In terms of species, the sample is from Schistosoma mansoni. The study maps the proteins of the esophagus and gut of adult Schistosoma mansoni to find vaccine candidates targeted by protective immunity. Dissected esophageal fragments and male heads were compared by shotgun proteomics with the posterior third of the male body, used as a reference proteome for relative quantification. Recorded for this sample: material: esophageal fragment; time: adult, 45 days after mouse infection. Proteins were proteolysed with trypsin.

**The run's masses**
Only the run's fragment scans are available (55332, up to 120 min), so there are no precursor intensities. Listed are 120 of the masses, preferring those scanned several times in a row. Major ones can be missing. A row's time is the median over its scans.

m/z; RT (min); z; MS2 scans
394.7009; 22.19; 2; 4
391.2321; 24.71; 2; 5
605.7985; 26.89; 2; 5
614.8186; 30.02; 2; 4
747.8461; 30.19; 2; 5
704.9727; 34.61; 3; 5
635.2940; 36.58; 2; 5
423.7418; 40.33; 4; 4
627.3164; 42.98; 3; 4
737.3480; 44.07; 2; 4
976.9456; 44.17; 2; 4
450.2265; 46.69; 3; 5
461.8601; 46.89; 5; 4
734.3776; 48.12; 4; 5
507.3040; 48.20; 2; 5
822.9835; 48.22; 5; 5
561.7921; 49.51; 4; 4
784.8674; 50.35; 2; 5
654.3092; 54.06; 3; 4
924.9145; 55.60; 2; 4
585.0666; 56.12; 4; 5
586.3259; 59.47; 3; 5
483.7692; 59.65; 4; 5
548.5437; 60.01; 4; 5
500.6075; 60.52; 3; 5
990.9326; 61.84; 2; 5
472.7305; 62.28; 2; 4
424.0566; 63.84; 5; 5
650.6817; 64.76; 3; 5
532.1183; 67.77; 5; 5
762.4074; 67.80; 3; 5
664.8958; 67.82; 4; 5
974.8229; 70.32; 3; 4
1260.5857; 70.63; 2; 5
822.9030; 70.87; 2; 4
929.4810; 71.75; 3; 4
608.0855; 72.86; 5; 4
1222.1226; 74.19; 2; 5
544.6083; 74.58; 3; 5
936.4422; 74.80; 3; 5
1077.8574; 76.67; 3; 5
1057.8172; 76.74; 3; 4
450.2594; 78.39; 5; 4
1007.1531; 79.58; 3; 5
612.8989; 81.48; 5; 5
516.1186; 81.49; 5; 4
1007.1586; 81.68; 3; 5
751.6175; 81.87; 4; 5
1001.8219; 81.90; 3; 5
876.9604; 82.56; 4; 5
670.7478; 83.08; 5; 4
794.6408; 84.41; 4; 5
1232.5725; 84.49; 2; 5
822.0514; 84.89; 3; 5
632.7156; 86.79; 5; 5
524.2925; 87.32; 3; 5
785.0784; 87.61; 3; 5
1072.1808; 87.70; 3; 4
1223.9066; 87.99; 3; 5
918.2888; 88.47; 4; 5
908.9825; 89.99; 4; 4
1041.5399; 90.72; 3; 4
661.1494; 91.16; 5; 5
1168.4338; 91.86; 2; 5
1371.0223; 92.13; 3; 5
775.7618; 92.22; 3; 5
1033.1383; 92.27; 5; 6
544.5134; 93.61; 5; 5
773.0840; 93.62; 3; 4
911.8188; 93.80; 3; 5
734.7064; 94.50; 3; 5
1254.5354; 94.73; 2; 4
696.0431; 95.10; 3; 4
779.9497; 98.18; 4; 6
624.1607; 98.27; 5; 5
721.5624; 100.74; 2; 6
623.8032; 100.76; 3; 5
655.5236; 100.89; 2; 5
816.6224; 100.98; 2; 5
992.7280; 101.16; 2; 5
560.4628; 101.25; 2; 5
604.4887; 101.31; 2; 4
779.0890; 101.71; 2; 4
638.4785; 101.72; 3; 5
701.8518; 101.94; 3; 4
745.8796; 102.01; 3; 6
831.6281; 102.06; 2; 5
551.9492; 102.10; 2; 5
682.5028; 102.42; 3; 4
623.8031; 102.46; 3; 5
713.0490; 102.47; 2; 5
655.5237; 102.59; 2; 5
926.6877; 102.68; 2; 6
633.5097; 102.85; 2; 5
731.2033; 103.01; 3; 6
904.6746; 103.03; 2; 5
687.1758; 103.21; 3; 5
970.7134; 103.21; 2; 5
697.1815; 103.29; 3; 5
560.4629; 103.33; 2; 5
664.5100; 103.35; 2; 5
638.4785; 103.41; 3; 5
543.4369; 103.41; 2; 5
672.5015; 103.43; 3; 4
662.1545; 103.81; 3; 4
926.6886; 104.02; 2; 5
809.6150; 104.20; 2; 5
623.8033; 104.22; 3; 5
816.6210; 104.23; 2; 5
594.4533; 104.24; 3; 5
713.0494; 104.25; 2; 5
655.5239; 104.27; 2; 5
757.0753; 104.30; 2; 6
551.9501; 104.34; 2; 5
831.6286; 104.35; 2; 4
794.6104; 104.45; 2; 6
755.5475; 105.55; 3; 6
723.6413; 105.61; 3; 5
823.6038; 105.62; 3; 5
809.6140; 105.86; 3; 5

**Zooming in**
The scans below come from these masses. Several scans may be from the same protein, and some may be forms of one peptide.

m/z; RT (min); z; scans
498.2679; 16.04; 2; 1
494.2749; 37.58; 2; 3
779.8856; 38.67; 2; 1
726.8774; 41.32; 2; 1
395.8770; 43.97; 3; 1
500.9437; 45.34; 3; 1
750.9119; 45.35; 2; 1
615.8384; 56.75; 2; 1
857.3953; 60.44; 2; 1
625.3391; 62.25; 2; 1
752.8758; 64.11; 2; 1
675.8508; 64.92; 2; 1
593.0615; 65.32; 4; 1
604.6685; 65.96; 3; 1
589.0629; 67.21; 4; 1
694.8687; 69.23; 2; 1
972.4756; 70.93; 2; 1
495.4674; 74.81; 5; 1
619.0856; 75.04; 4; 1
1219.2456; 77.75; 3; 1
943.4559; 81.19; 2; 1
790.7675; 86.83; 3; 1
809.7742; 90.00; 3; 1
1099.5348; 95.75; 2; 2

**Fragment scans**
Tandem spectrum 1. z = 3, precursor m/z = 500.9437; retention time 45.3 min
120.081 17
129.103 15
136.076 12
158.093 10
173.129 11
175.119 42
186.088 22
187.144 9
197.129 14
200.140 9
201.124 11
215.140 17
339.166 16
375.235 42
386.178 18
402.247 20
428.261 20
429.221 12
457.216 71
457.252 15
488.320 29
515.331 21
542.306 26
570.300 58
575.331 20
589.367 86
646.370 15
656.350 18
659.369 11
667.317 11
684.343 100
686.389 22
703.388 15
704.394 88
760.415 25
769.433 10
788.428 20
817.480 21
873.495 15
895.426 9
Identified fragments: 684.343 is b6 | 704.394 is y6 | 589.367 is y5 | 457.216 is b4 | 570.300 is b5 | 375.235 is y3 | 175.119 is y1 | 488.320 is y4 | 542.306 is a5 | 686.389 is y6-H2O | 817.480 is y7 | 386.178 is b3 | 656.350 is a6 | 215.140 is int. TL | 197.129 is int. TL-H2O | 429.221 is a4 | 201.124 is int. TV | 173.129 is int. TV-CO | 667.317 is b6-NH3 | 158.093 is y1-NH3 | 895.426 is b8-NH3 | 187.144 is int. TL-CO
Best match: NRDAINLDTLTVR (prob. 99%)

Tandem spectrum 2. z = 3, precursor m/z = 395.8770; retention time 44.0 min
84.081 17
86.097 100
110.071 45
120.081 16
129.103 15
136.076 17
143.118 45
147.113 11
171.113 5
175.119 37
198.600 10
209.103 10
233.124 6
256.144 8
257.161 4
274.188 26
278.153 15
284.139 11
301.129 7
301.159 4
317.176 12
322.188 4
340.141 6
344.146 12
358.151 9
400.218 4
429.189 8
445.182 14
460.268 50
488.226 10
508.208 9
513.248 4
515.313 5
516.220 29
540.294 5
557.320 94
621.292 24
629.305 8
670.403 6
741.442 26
Identified fragments: 86.097 is imm(L/I) | 557.320 is y4 | 460.268 is y3 | 110.071 is imm(H) | 175.119 is y1 | 516.220 is b5 | 741.442 is y6 | 274.188 is y2 | 136.076 is imm(Y) | 445.182 is b4 | 284.139 is int. PW | 488.226 is a5 | 209.103 is int. HA | 358.151 is int. GYH | 256.144 is int. PW-CO | 629.305 is b6 | 429.189 is int. GYHA | 301.129 is int. YH | 670.403 is y5 | 540.294 is y4-NH3 | 322.188 is int. HAL | 257.161 is y2-NH3
Best match: SGYHALPWVR (prob. 99%)

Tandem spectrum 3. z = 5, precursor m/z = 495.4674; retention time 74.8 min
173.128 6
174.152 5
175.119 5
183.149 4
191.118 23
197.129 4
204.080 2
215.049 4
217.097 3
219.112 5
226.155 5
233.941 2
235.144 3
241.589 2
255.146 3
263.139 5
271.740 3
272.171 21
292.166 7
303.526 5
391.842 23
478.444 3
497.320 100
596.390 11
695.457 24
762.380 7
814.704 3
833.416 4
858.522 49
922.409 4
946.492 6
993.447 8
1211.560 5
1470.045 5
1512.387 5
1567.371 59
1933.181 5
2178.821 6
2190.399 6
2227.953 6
Identified fragments: 497.320 is y4 | 858.522 is y7 | 695.457 is y6 | 191.118 is a2 | 272.171 is y2 | 596.390 is y5 | 292.166 is int. YK | 226.155 is int. PK | 175.119 is y1 | 263.139 is int. YV | 1211.560 is b10 | 219.112 is b2 | 197.129 is int. VP | 255.146 is y2-NH3 | 235.144 is int. YV-CO
Best match: FAC(cam)FERTVEALYKYVVPKPR (prob. 90%)

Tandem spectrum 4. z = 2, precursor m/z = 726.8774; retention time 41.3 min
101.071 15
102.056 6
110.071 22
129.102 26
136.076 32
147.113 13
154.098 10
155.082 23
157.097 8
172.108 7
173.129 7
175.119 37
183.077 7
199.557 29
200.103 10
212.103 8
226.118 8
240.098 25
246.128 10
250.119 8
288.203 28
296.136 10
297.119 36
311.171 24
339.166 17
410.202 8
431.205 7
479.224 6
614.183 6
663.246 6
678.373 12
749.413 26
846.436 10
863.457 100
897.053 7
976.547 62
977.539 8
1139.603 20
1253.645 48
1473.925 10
Identified fragments: 863.457 is y8 | 976.547 is y9 | 1253.645 is y11 | 175.119 is y1 | 297.119 is b3-NH3 | 136.076 is imm(Y) | 749.413 is y7 | 1139.603 is y10 | 101.071 is a1 | 678.373 is y6 | 200.103 is b2 | 846.436 is y8-NH3 | 296.136 is b3-H2O | 183.077 is b2-NH3 | 172.108 is a2
Best match: QANYINATLSTTR (prob. 99%)

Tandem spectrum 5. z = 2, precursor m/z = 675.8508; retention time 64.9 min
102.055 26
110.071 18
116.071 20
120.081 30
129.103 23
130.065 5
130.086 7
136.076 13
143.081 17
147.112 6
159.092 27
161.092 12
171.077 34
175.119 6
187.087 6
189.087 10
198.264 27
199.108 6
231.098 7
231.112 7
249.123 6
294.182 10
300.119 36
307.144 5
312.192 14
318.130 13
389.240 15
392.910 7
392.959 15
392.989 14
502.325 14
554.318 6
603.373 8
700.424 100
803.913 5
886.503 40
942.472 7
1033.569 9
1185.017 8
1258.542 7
Identified fragments: 700.424 is y6 | 886.503 is y7 | 300.119 is b3-H2O | 171.077 is b2-H2O | 120.081 is imm(F) | 159.092 is imm(W) | 102.055 is imm(E) | 129.103 is y1-H2O | 389.240 is y3 | 502.325 is y4 | 312.192 is int. PTL | 318.130 is b3 | 161.092 is a2 | 294.182 is int. PTL-H2O | 189.087 is b2 | 1033.569 is y8 | 603.373 is y5 | 231.098 is int. TE | 130.086 is y1-NH3 | 147.112 is y1 | 554.318 is int. PTLLE | 199.108 is int. PT
Best match: STEFWPTLLEK (prob. 99%)

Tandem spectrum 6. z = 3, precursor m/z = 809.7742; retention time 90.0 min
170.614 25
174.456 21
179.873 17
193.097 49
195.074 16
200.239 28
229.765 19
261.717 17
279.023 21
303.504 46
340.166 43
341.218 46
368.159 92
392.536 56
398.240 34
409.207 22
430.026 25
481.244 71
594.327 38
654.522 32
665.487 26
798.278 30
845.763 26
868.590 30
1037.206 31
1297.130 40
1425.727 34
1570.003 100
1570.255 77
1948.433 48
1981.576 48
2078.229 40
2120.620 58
Identified fragments: 368.159 is b2 | 481.244 is b3 | 193.097 is a1 | 341.218 is y3 | 340.166 is a2 | 594.327 is b4 | 398.240 is y4
Best match: (cam)-YFILPESLPLDTLLIDEGPPK (prob. 40%)

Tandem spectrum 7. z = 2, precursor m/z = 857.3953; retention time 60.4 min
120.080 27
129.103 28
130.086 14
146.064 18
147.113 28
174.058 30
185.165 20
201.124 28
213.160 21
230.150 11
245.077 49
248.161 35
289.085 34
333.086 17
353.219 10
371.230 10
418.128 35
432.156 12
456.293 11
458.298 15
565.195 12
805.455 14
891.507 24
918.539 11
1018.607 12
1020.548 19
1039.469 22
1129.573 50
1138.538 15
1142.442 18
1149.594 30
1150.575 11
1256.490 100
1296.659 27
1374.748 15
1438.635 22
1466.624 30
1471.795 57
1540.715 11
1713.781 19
Identified fragments: 1256.490 is b9 | 245.077 is int. DE | 418.128 is b3 | 248.161 is y2 | 289.085 is b2 | 1466.624 is b11 | 1149.594 is y9 | 174.058 is b1 | 147.113 is y1 | 129.103 is y1-H2O | 120.080 is imm(F) | 1296.659 is y10 | 891.507 is y7 | 1438.635 is a11 | 1020.548 is y8 | 1713.781 is p | 146.064 is a1 | 1142.442 is b8 | 458.298 is y4 | 130.086 is y1-NH3 | 565.195 is b4 | 1540.715 is y12 | 230.150 is y2-H2O
Best match: (ac)-MDEFEEYRNPLTK (prob. 99%)

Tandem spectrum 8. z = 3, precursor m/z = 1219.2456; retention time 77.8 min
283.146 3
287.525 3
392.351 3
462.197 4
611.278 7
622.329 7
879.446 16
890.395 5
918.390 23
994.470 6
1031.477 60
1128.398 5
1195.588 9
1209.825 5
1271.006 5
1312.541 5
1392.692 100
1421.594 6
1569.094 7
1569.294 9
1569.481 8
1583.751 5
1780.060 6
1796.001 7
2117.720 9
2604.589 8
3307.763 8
Identified fragments: 1392.692 is y12 | 1031.477 is b10 | 918.390 is b9 | 879.446 is y7 | 611.278 is b6 | 622.329 is y5 | 994.470 is y8 | 890.395 is a9 | 462.197 is int. PSNY
Best match: HSDTGISGYIPSNYVC(cam)LNDGLPTSLDAWYNIGR (prob. 60%)

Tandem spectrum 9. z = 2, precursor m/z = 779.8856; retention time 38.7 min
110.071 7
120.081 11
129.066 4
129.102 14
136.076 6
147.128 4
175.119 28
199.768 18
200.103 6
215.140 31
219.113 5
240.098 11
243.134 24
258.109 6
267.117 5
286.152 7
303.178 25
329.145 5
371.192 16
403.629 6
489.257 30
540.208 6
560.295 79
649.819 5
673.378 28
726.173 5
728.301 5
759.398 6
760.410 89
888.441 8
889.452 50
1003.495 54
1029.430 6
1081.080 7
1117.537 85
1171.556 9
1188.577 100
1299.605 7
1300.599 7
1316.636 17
Identified fragments: 1188.577 is y10 | 760.410 is y6 | 1117.537 is y9 | 560.295 is y4 | 1003.495 is y8 | 889.452 is y7 | 215.140 is a2 | 489.257 is y3 | 673.378 is y5 | 175.119 is y1 | 303.178 is y2 | 243.134 is b2 | 1316.636 is y11 | 371.192 is b3 | 240.098 is int. EQ-H2O | 1171.556 is y10-NH3 | 1300.599 is y11-NH3 iso1 | 1299.605 is y11-NH3 | 286.152 is y2-NH3 | 200.103 is int. QA | 258.109 is int. EQ | 649.819 is y11-H2O++ | 329.145 is int. EQA
Best match: LEQANNESIAWQR (prob. 99%)

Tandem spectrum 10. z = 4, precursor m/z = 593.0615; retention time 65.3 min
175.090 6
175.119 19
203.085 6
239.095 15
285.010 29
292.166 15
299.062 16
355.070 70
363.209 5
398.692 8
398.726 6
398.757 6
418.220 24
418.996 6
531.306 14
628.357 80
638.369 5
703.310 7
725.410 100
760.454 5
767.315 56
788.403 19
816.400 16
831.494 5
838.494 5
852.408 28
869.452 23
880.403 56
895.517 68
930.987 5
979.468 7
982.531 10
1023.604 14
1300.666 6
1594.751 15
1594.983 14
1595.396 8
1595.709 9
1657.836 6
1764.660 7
Identified fragments: 725.410 is y6 | 628.357 is y5 | 895.517 is y8 | 767.315 is b6 | 880.403 is b7 | 852.408 is a7 | 418.220 is y3 | 175.119 is y1 | 816.400 is b7-CH4SO | 292.166 is int. YK | 1023.604 is y9 | 531.306 is y4 | 979.468 is b8 | 838.494 is y7 | 363.209 is y6++
Best match: M(ox)YRNEGLVGFYKGLPPLWGR (prob. 99%)

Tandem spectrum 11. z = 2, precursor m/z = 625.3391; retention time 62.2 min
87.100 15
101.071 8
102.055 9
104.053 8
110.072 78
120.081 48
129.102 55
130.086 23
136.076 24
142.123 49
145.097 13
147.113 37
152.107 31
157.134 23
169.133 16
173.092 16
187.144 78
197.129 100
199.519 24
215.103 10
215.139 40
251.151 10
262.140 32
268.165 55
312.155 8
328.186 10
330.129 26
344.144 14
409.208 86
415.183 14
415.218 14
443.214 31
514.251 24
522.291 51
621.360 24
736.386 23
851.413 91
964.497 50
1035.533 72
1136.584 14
Identified fragments: 197.129 is b2-H2O | 851.413 is y7 | 409.208 is y3 | 187.144 is a2 | 1035.533 is y9 | 268.165 is b3-H2O | 129.102 is y1-H2O | 522.291 is y4 | 964.497 is y8 | 120.081 is imm(F) | 215.139 is b2 | 147.113 is y1 | 262.140 is y2 | 443.214 is int. LDDV | 330.129 is int. DDV | 621.360 is y5 | 736.386 is y6 | 130.086 is y1-NH3 | 173.092 is int. TA | 1136.584 is y10 | 344.144 is int. LDD | 415.183 is int. ALDD | 145.097 is int. TA-CO | 215.103 is int. DV | 328.186 is int. DVI
Best match: LTALDDVIFDK (prob. 99%)

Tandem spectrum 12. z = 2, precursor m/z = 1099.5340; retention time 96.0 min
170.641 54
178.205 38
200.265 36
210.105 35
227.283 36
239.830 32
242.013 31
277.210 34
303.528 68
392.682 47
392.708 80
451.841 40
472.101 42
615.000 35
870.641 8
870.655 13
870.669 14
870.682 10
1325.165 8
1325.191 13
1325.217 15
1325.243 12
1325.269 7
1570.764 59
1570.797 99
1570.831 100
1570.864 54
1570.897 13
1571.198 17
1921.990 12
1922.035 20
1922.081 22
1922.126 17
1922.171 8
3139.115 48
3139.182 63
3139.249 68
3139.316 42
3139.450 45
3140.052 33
Identified fragments: no assignments
Best match: unassigned

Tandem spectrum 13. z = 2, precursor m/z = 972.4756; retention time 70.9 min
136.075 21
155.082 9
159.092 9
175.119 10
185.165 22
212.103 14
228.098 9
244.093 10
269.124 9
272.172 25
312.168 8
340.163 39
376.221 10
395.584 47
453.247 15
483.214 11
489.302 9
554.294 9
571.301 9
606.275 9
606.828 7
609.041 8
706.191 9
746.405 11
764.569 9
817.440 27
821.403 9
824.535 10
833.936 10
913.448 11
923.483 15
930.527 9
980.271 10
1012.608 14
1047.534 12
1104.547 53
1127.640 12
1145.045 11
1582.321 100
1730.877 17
Identified fragments: no assignments
Best match: none found
Seems to contain ions of: LVPGGGAIEM(ox)ALAQELTQK/2 at m/z 971.52, with 376.221 is y3 | 489.302 is y4 | 746.405 is y6 | 817.440 is y7 | 930.527 is y8

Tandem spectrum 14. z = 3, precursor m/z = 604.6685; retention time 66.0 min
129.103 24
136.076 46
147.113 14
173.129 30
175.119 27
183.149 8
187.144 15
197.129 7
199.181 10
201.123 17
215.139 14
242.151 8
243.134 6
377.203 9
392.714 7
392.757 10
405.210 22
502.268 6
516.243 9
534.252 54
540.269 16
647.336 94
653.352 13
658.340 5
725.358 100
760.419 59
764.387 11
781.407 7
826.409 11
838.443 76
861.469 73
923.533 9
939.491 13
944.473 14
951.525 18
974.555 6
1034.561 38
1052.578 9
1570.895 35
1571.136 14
Identified fragments: 725.358 is b7 | 647.336 is y5 | 838.443 is b8 | 861.469 is y7 | 760.419 is y6 | 534.252 is y4 | 1034.561 is b10-H2O | 175.119 is y1 | 405.210 is y3 | 951.525 is b9 | 187.144 is int. LT-CO | 215.139 is int. LT | 1052.578 is b10 | 516.243 is y4-H2O | 923.533 is a9 | 197.129 is int. LT-H2O | 243.134 is int. LE | 974.555 is y8
Best match: GPIREGDILTLLETER (prob. 99%)

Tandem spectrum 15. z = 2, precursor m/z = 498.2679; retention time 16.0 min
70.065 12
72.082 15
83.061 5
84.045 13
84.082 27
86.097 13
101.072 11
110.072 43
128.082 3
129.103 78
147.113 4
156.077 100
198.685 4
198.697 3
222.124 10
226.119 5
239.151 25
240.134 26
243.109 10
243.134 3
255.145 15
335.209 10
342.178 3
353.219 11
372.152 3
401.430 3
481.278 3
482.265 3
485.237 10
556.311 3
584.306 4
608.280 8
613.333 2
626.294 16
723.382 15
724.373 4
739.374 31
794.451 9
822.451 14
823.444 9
Identified fragments: 156.077 is y1 | 110.072 is imm(H) | 739.374 is y6 | 84.082 is imm(K-NH3) | 240.134 is b2-NH3 | 239.151 is b2-H2O | 626.294 is y5 | 255.145 is y2 | 723.382 is b6-H2O | 72.082 is imm(V) | 822.451 is b7-H2O | 86.097 is imm(L/I) | 84.045 is imm(E-H2O) | 353.219 is b3-NH3 | 101.072 is a1 | 243.109 is int. NQ | 485.237 is int. LENQ | 608.280 is y5-H2O | 372.152 is int. ENQ | 243.134 is int. LE | 342.178 is int. NQV | 481.278 is b4-H2O | 482.265 is b4-NH3 | 613.333 is b5
Best match: QKLENQVH (prob. 99%)

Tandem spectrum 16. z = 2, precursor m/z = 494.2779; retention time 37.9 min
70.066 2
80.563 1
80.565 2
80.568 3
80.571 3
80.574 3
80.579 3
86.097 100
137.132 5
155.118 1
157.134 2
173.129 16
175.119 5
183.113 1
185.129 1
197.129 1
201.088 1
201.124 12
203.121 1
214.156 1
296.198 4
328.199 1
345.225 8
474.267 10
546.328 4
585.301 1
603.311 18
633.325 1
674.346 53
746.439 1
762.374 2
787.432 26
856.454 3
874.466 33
Identified fragments: 86.097 is imm(L/I) | 674.346 is y6 | 874.466 is y8 | 787.432 is y7 | 603.311 is y5 | 173.129 is a2 | 201.124 is b2 | 474.267 is y4 | 345.225 is y3 | 175.119 is y1 | 296.198 is b3-H2O | 856.454 is y8-H2O | 157.134 is int. IA-CO | 185.129 is int. IA | 585.301 is y5-H2O | 201.088 is int. AE | 328.199 is y3-NH3 | 183.113 is b2-H2O
Best match: ISIAEEGIR (prob. 99%)

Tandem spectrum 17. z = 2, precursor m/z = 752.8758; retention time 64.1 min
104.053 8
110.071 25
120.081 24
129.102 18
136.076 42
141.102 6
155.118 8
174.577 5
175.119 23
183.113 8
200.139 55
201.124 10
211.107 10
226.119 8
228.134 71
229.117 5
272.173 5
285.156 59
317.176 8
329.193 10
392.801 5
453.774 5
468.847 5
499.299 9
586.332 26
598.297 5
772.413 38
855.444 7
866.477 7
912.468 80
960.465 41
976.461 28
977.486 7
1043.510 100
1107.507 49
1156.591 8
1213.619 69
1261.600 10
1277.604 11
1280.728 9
Identified fragments: 1043.510 is y10-CH4SO | 228.134 is b2 | 1213.619 is y12-CH4SO | 285.156 is b3 | 200.139 is a2 | 1107.507 is y10 | 960.465 is y9 | 772.413 is y7 | 586.332 is y6 | 175.119 is y1 | 1277.604 is y12 | 211.107 is b2-NH3 | 329.193 is y3 | 499.299 is y5 | 1156.591 is y11-CH4SO | 104.053 is imm(M) | 272.173 is y2
Best match: NLGLM(ox)GMWSGLGPR (prob. 70%); else NLGLMGM(ox)WSGLGPR (prob. 25%)
These differ only in where the modification sits.

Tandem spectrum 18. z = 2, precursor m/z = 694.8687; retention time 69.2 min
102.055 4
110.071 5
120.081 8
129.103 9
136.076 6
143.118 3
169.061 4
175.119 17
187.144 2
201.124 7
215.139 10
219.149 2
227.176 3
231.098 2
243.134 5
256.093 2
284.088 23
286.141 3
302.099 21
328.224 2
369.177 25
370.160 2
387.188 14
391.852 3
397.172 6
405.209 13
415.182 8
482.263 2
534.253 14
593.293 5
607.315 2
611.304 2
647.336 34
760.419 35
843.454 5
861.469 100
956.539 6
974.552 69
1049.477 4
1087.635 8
Against scan 14, the neutral mass is about 423.26 Da lighter. The peaks in common include that scan's y1, y3, y4, y5, y6, y7 and y8. Moved by the same mass: that scan's b7 to 302.099 (b3 here), b8 to 415.182 (b4 here).
Identified fragments: 861.469 is y7 | 974.552 is y8 | 760.419 is y6 | 647.336 is y5 | 284.088 is b3-H2O | 302.099 is b3 | 175.119 is y1 | 534.253 is y4 | 387.188 is a4 | 405.209 is y3 | 215.139 is int. LT | 415.182 is b4 | 1087.635 is y9 | 397.172 is b4-H2O | 956.539 is y8-H2O | 243.134 is int. LE | 843.454 is y7-H2O | 169.061 is b2-H2O | 102.055 is a1 | 286.141 is int. GDI | 227.176 is int. IL | 611.304 is b6-H2O | 187.144 is int. LT-CO | 328.224 is int. ILT | 231.098 is int. ET
Best match: EGDILTLLETER (prob. 99%)

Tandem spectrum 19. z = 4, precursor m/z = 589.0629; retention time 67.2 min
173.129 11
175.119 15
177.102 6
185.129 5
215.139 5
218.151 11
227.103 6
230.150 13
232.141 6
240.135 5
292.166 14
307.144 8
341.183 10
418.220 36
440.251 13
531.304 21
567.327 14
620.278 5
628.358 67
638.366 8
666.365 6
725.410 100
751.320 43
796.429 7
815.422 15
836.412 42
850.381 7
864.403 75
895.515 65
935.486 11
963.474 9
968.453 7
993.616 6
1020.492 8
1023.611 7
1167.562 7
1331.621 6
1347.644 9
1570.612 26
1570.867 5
Against scan 10, the neutral mass is about 15.99 Da lighter. The peaks in common include that scan's y1, y3, y4, y5, y6, y8 and y9. Moved by the same mass: that scan's b6 to 751.320, b7 to 864.403, b8 to 963.474.
Identified fragments: 725.410 is y6 | 864.403 is b7 | 628.358 is y5 | 895.515 is y8 | 751.320 is b6 | 836.412 is a7 | 418.220 is y3 | 531.304 is y4 | 175.119 is y1 | 292.166 is int. YK | 963.474 is b8 | 1020.492 is b9 | 1023.611 is y9 | 1167.562 is b10 | 232.141 is y2
Best match: MYRNEGLVGFYKGLPPLWGR (prob. 99%)

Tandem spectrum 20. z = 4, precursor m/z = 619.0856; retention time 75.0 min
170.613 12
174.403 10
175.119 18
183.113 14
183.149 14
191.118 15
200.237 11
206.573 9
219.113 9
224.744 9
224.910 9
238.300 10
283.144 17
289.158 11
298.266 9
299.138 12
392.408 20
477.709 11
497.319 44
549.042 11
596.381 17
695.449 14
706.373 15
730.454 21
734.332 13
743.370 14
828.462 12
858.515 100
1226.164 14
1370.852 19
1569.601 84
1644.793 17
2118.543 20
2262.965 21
Same neutral mass as scan 3, at another charge and at about the same time. Shared peaks include that scan's b2, y1, y4, y5, y6 and y7.
Identified fragments: 858.515 is y7 | 497.319 is y4 | 175.119 is y1 | 596.381 is y5 | 191.118 is a2 | 695.449 is y6 | 219.113 is b2
Best match: FAC(cam)FERTVEALYKYVVPKPR (prob. 90%)

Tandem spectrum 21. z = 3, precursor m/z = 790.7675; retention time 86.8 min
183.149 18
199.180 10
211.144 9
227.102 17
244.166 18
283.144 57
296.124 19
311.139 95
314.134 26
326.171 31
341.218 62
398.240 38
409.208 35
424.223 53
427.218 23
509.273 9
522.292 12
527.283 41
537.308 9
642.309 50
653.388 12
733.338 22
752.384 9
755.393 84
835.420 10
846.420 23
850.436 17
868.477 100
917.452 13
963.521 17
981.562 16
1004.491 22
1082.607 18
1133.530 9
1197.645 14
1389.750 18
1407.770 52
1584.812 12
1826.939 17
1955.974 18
Identified fragments: 868.477 is y8 | 311.139 is b2 | 755.393 is y7 | 341.218 is y3 | 283.144 is a2 | 424.223 is b3 | 1407.770 is y13 | 642.309 is y6 | 527.283 is y5 | 398.240 is y4 | 326.171 is int. PLD | 314.134 is int. PES | 427.218 is int. LPES | 296.124 is int. PES-H2O | 183.149 is int. LP-CO | 1082.607 is y10 | 244.166 is y2 | 963.521 is b8 | 227.102 is int. PE | 850.436 is b7 | 981.562 is y9 | 1197.645 is y11 | 653.388 is int. PLDTLL | 537.308 is b4 | 211.144 is int. LP | 509.273 is y5-H2O
Best match: YFILPESLPLDTLLIDEGPPK (prob. 99%)

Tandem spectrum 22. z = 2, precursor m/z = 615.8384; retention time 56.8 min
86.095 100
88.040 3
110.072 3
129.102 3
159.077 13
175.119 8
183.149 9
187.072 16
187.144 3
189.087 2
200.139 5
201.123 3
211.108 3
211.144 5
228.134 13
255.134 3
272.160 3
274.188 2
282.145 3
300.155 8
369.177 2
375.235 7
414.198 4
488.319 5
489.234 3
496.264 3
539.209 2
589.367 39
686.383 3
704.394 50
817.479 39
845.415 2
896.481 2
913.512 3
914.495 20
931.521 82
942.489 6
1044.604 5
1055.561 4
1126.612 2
Against scan 1, this peptide measures about 270.15 Da lighter. Recurring here: scan 1's y1, y3, y4, y5, y6 and y7. Shifted by that mass: that scan's b4 to 187.072 (b2 here), b5 to 300.155 (b3 here), b6 to 414.198 (b4 here).
Identified fragments: 86.095 is imm(L/I) | 931.521 is y8 | 704.394 is y6 | 817.479 is y7 | 589.367 is y5 | 914.495 is y8-NH3 | 187.072 is b2 | 159.077 is a2 | 228.134 is int. IN | 300.155 is b3 | 175.119 is y1 | 375.235 is y3 | 488.319 is y4 | 1044.604 is y9 | 200.139 is int. IN-CO | 414.198 is b4 | 88.040 is a1 | 272.160 is a3 | 913.512 is y8-H2O | 282.145 is b3-H2O | 201.123 is int. TV | 686.383 is y6-H2O | 274.188 is y2
Best match: DAINLDTLTVR (prob. 99%)

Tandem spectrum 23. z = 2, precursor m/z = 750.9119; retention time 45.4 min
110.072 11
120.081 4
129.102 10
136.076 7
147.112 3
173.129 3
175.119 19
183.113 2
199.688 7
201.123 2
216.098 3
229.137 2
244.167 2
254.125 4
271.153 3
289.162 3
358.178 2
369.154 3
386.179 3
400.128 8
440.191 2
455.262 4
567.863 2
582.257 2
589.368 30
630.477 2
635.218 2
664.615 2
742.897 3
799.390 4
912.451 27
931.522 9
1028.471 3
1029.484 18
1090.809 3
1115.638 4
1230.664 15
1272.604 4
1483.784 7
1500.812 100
Same neutral mass as scan 1, at another charge and at about the same time. Shared peaks include that scan's b3, y1 and y5.
Identified fragments: 1500.812 is p | 589.368 is y5 | 912.451 is b8 | 175.119 is y1 | 1230.664 is y11 | 931.522 is y8 | 254.125 is b2-NH3 | 1115.638 is y10 | 369.154 is b3-NH3 | 386.179 is b3 | 271.153 is b2 | 358.178 is a3 | 440.191 is b4-NH3
Best match: NRDAINLDTLTVR (prob. 90%)

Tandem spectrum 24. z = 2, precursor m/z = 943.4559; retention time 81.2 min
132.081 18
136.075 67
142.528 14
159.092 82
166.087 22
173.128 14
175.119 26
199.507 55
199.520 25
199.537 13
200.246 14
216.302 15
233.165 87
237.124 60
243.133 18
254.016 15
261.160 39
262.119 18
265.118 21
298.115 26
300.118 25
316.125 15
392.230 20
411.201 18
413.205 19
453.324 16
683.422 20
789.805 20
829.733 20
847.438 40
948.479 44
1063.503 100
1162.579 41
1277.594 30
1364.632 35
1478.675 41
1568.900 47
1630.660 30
Identified fragments: 1063.503 is y9 | 233.165 is a2 | 948.479 is y8 | 1478.675 is y13 | 1162.579 is y10 | 847.438 is y7 | 261.160 is b2 | 1364.632 is y12 | 1277.594 is y11 | 175.119 is y1
Best match: FLFNSDVDTALEEVMR (prob. 99%)

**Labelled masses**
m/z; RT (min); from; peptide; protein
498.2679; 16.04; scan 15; QKLENQVH; Phosphate carrier protein, mitochondrial (G4V6T6)
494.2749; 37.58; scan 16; ISIAEEGIR; Phosphate carrier protein, mitochondrial (G4V6T6)
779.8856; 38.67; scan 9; LEQANNESIAWQR; Ubiquinone biosynthesis monooxygenase COQ6, mitochondrial (A0A5K4ERT2)
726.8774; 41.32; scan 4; QANYINATLSTTR; Putative slit-robo rho gtpase activating protein (A0A3Q0KDP7)
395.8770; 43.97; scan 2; SGYHALPWVR; Putative clathrin coat assembly protein ap-1 (A0A3Q0KGX2)
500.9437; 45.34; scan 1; NRDAINLDTLTVR; Small nuclear ribonucleoprotein Sm D1 (A0A146MGC1)
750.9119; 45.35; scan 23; NRDAINLDTLTVR; Small nuclear ribonucleoprotein Sm D1 (A0A146MGC1)
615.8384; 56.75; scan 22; DAINLDTLTVR; Small nuclear ribonucleoprotein Sm D1 (A0A146MGC1)
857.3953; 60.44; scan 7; (ac)-MDEFEEYRNPLTK; ASL
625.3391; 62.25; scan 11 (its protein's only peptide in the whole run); LTALDDVIFDK; Polysacc_synt_4 domain-containing protein (A0A5K4FE28) (rests on one peptide)
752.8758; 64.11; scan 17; NLGLM(ox)GMWSGLGPR (site uncertain); Phosphate carrier protein, mitochondrial (G4V6T6)
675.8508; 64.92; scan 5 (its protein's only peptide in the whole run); STEFWPTLLEK; Calpain C (C02 family) (A0A3Q0KMT5) (rests on one peptide)
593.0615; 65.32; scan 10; M(ox)YRNEGLVGFYKGLPPLWGR; Phosphate carrier protein, mitochondrial (G4V6T6)
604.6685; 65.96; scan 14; GPIREGDILTLLETER; Small ribosomal subunit protein eS28 (A0A146MGD5)
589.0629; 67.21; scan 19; MYRNEGLVGFYKGLPPLWGR; Phosphate carrier protein, mitochondrial (G4V6T6)
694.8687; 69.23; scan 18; EGDILTLLETER; Small ribosomal subunit protein eS28 (A0A146MGD5)
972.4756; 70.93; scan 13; unknown; -
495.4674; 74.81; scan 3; FAC(cam)FERTVEALYKYVVPKPR; Phosphate carrier protein, mitochondrial (G4V6T6)
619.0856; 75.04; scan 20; FAC(cam)FERTVEALYKYVVPKPR; Phosphate carrier protein, mitochondrial (G4V6T6)
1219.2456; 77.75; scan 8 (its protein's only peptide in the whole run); HSDTGISGYIPSNYVC(cam)LNDGLPTSLDAWYNIGR (uncertain); tk6, if the peptide is right (rests on one peptide)
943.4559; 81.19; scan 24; FLFNSDVDTALEEVMR; Putative slit-robo rho gtpase activating protein (A0A3Q0KDP7)
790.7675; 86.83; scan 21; YFILPESLPLDTLLIDEGPPK; Small nuclear ribonucleoprotein Sm D1 (A0A146MGC1)
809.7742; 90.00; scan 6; (cam)-YFILPESLPLDTLLIDEGPPK (only a guess); Small nuclear ribonucleoprotein Sm D1 (A0A146MGC1), if the peptide is right
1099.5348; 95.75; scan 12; unknown; -

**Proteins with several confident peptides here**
- Scans 1, 21, 22 and 23: 3 peptides of Small nuclear ribonucleoprotein Sm D1 (c6749_g1_i1, A0A146MGC1). These scans cover residues 49-61 and 67-87 of its 125 residues. Scan 6 may belong here too.
- Scans 3, 10, 15, 16, 17, 19 and 20: 5 peptides of Phosphate carrier protein, mitochondrial (G4V6T6). These scans cover residues 59-67, 157-176, 185-204, 255-268 and 306-313 of its 313 residues.
- Scans 4 and 24: 2 peptides of Putative slit-robo rho gtpase activating protein (A0A3Q0KDP7). These scans cover residues 231-243 and 1349-1364 of its 1562 residues.
- Scans 14 and 18: 2 peptides of Small ribosomal subunit protein eS28 (c5016_g1_i1, A0A146MGD5). These scans cover residues 47-62 of its 68 residues.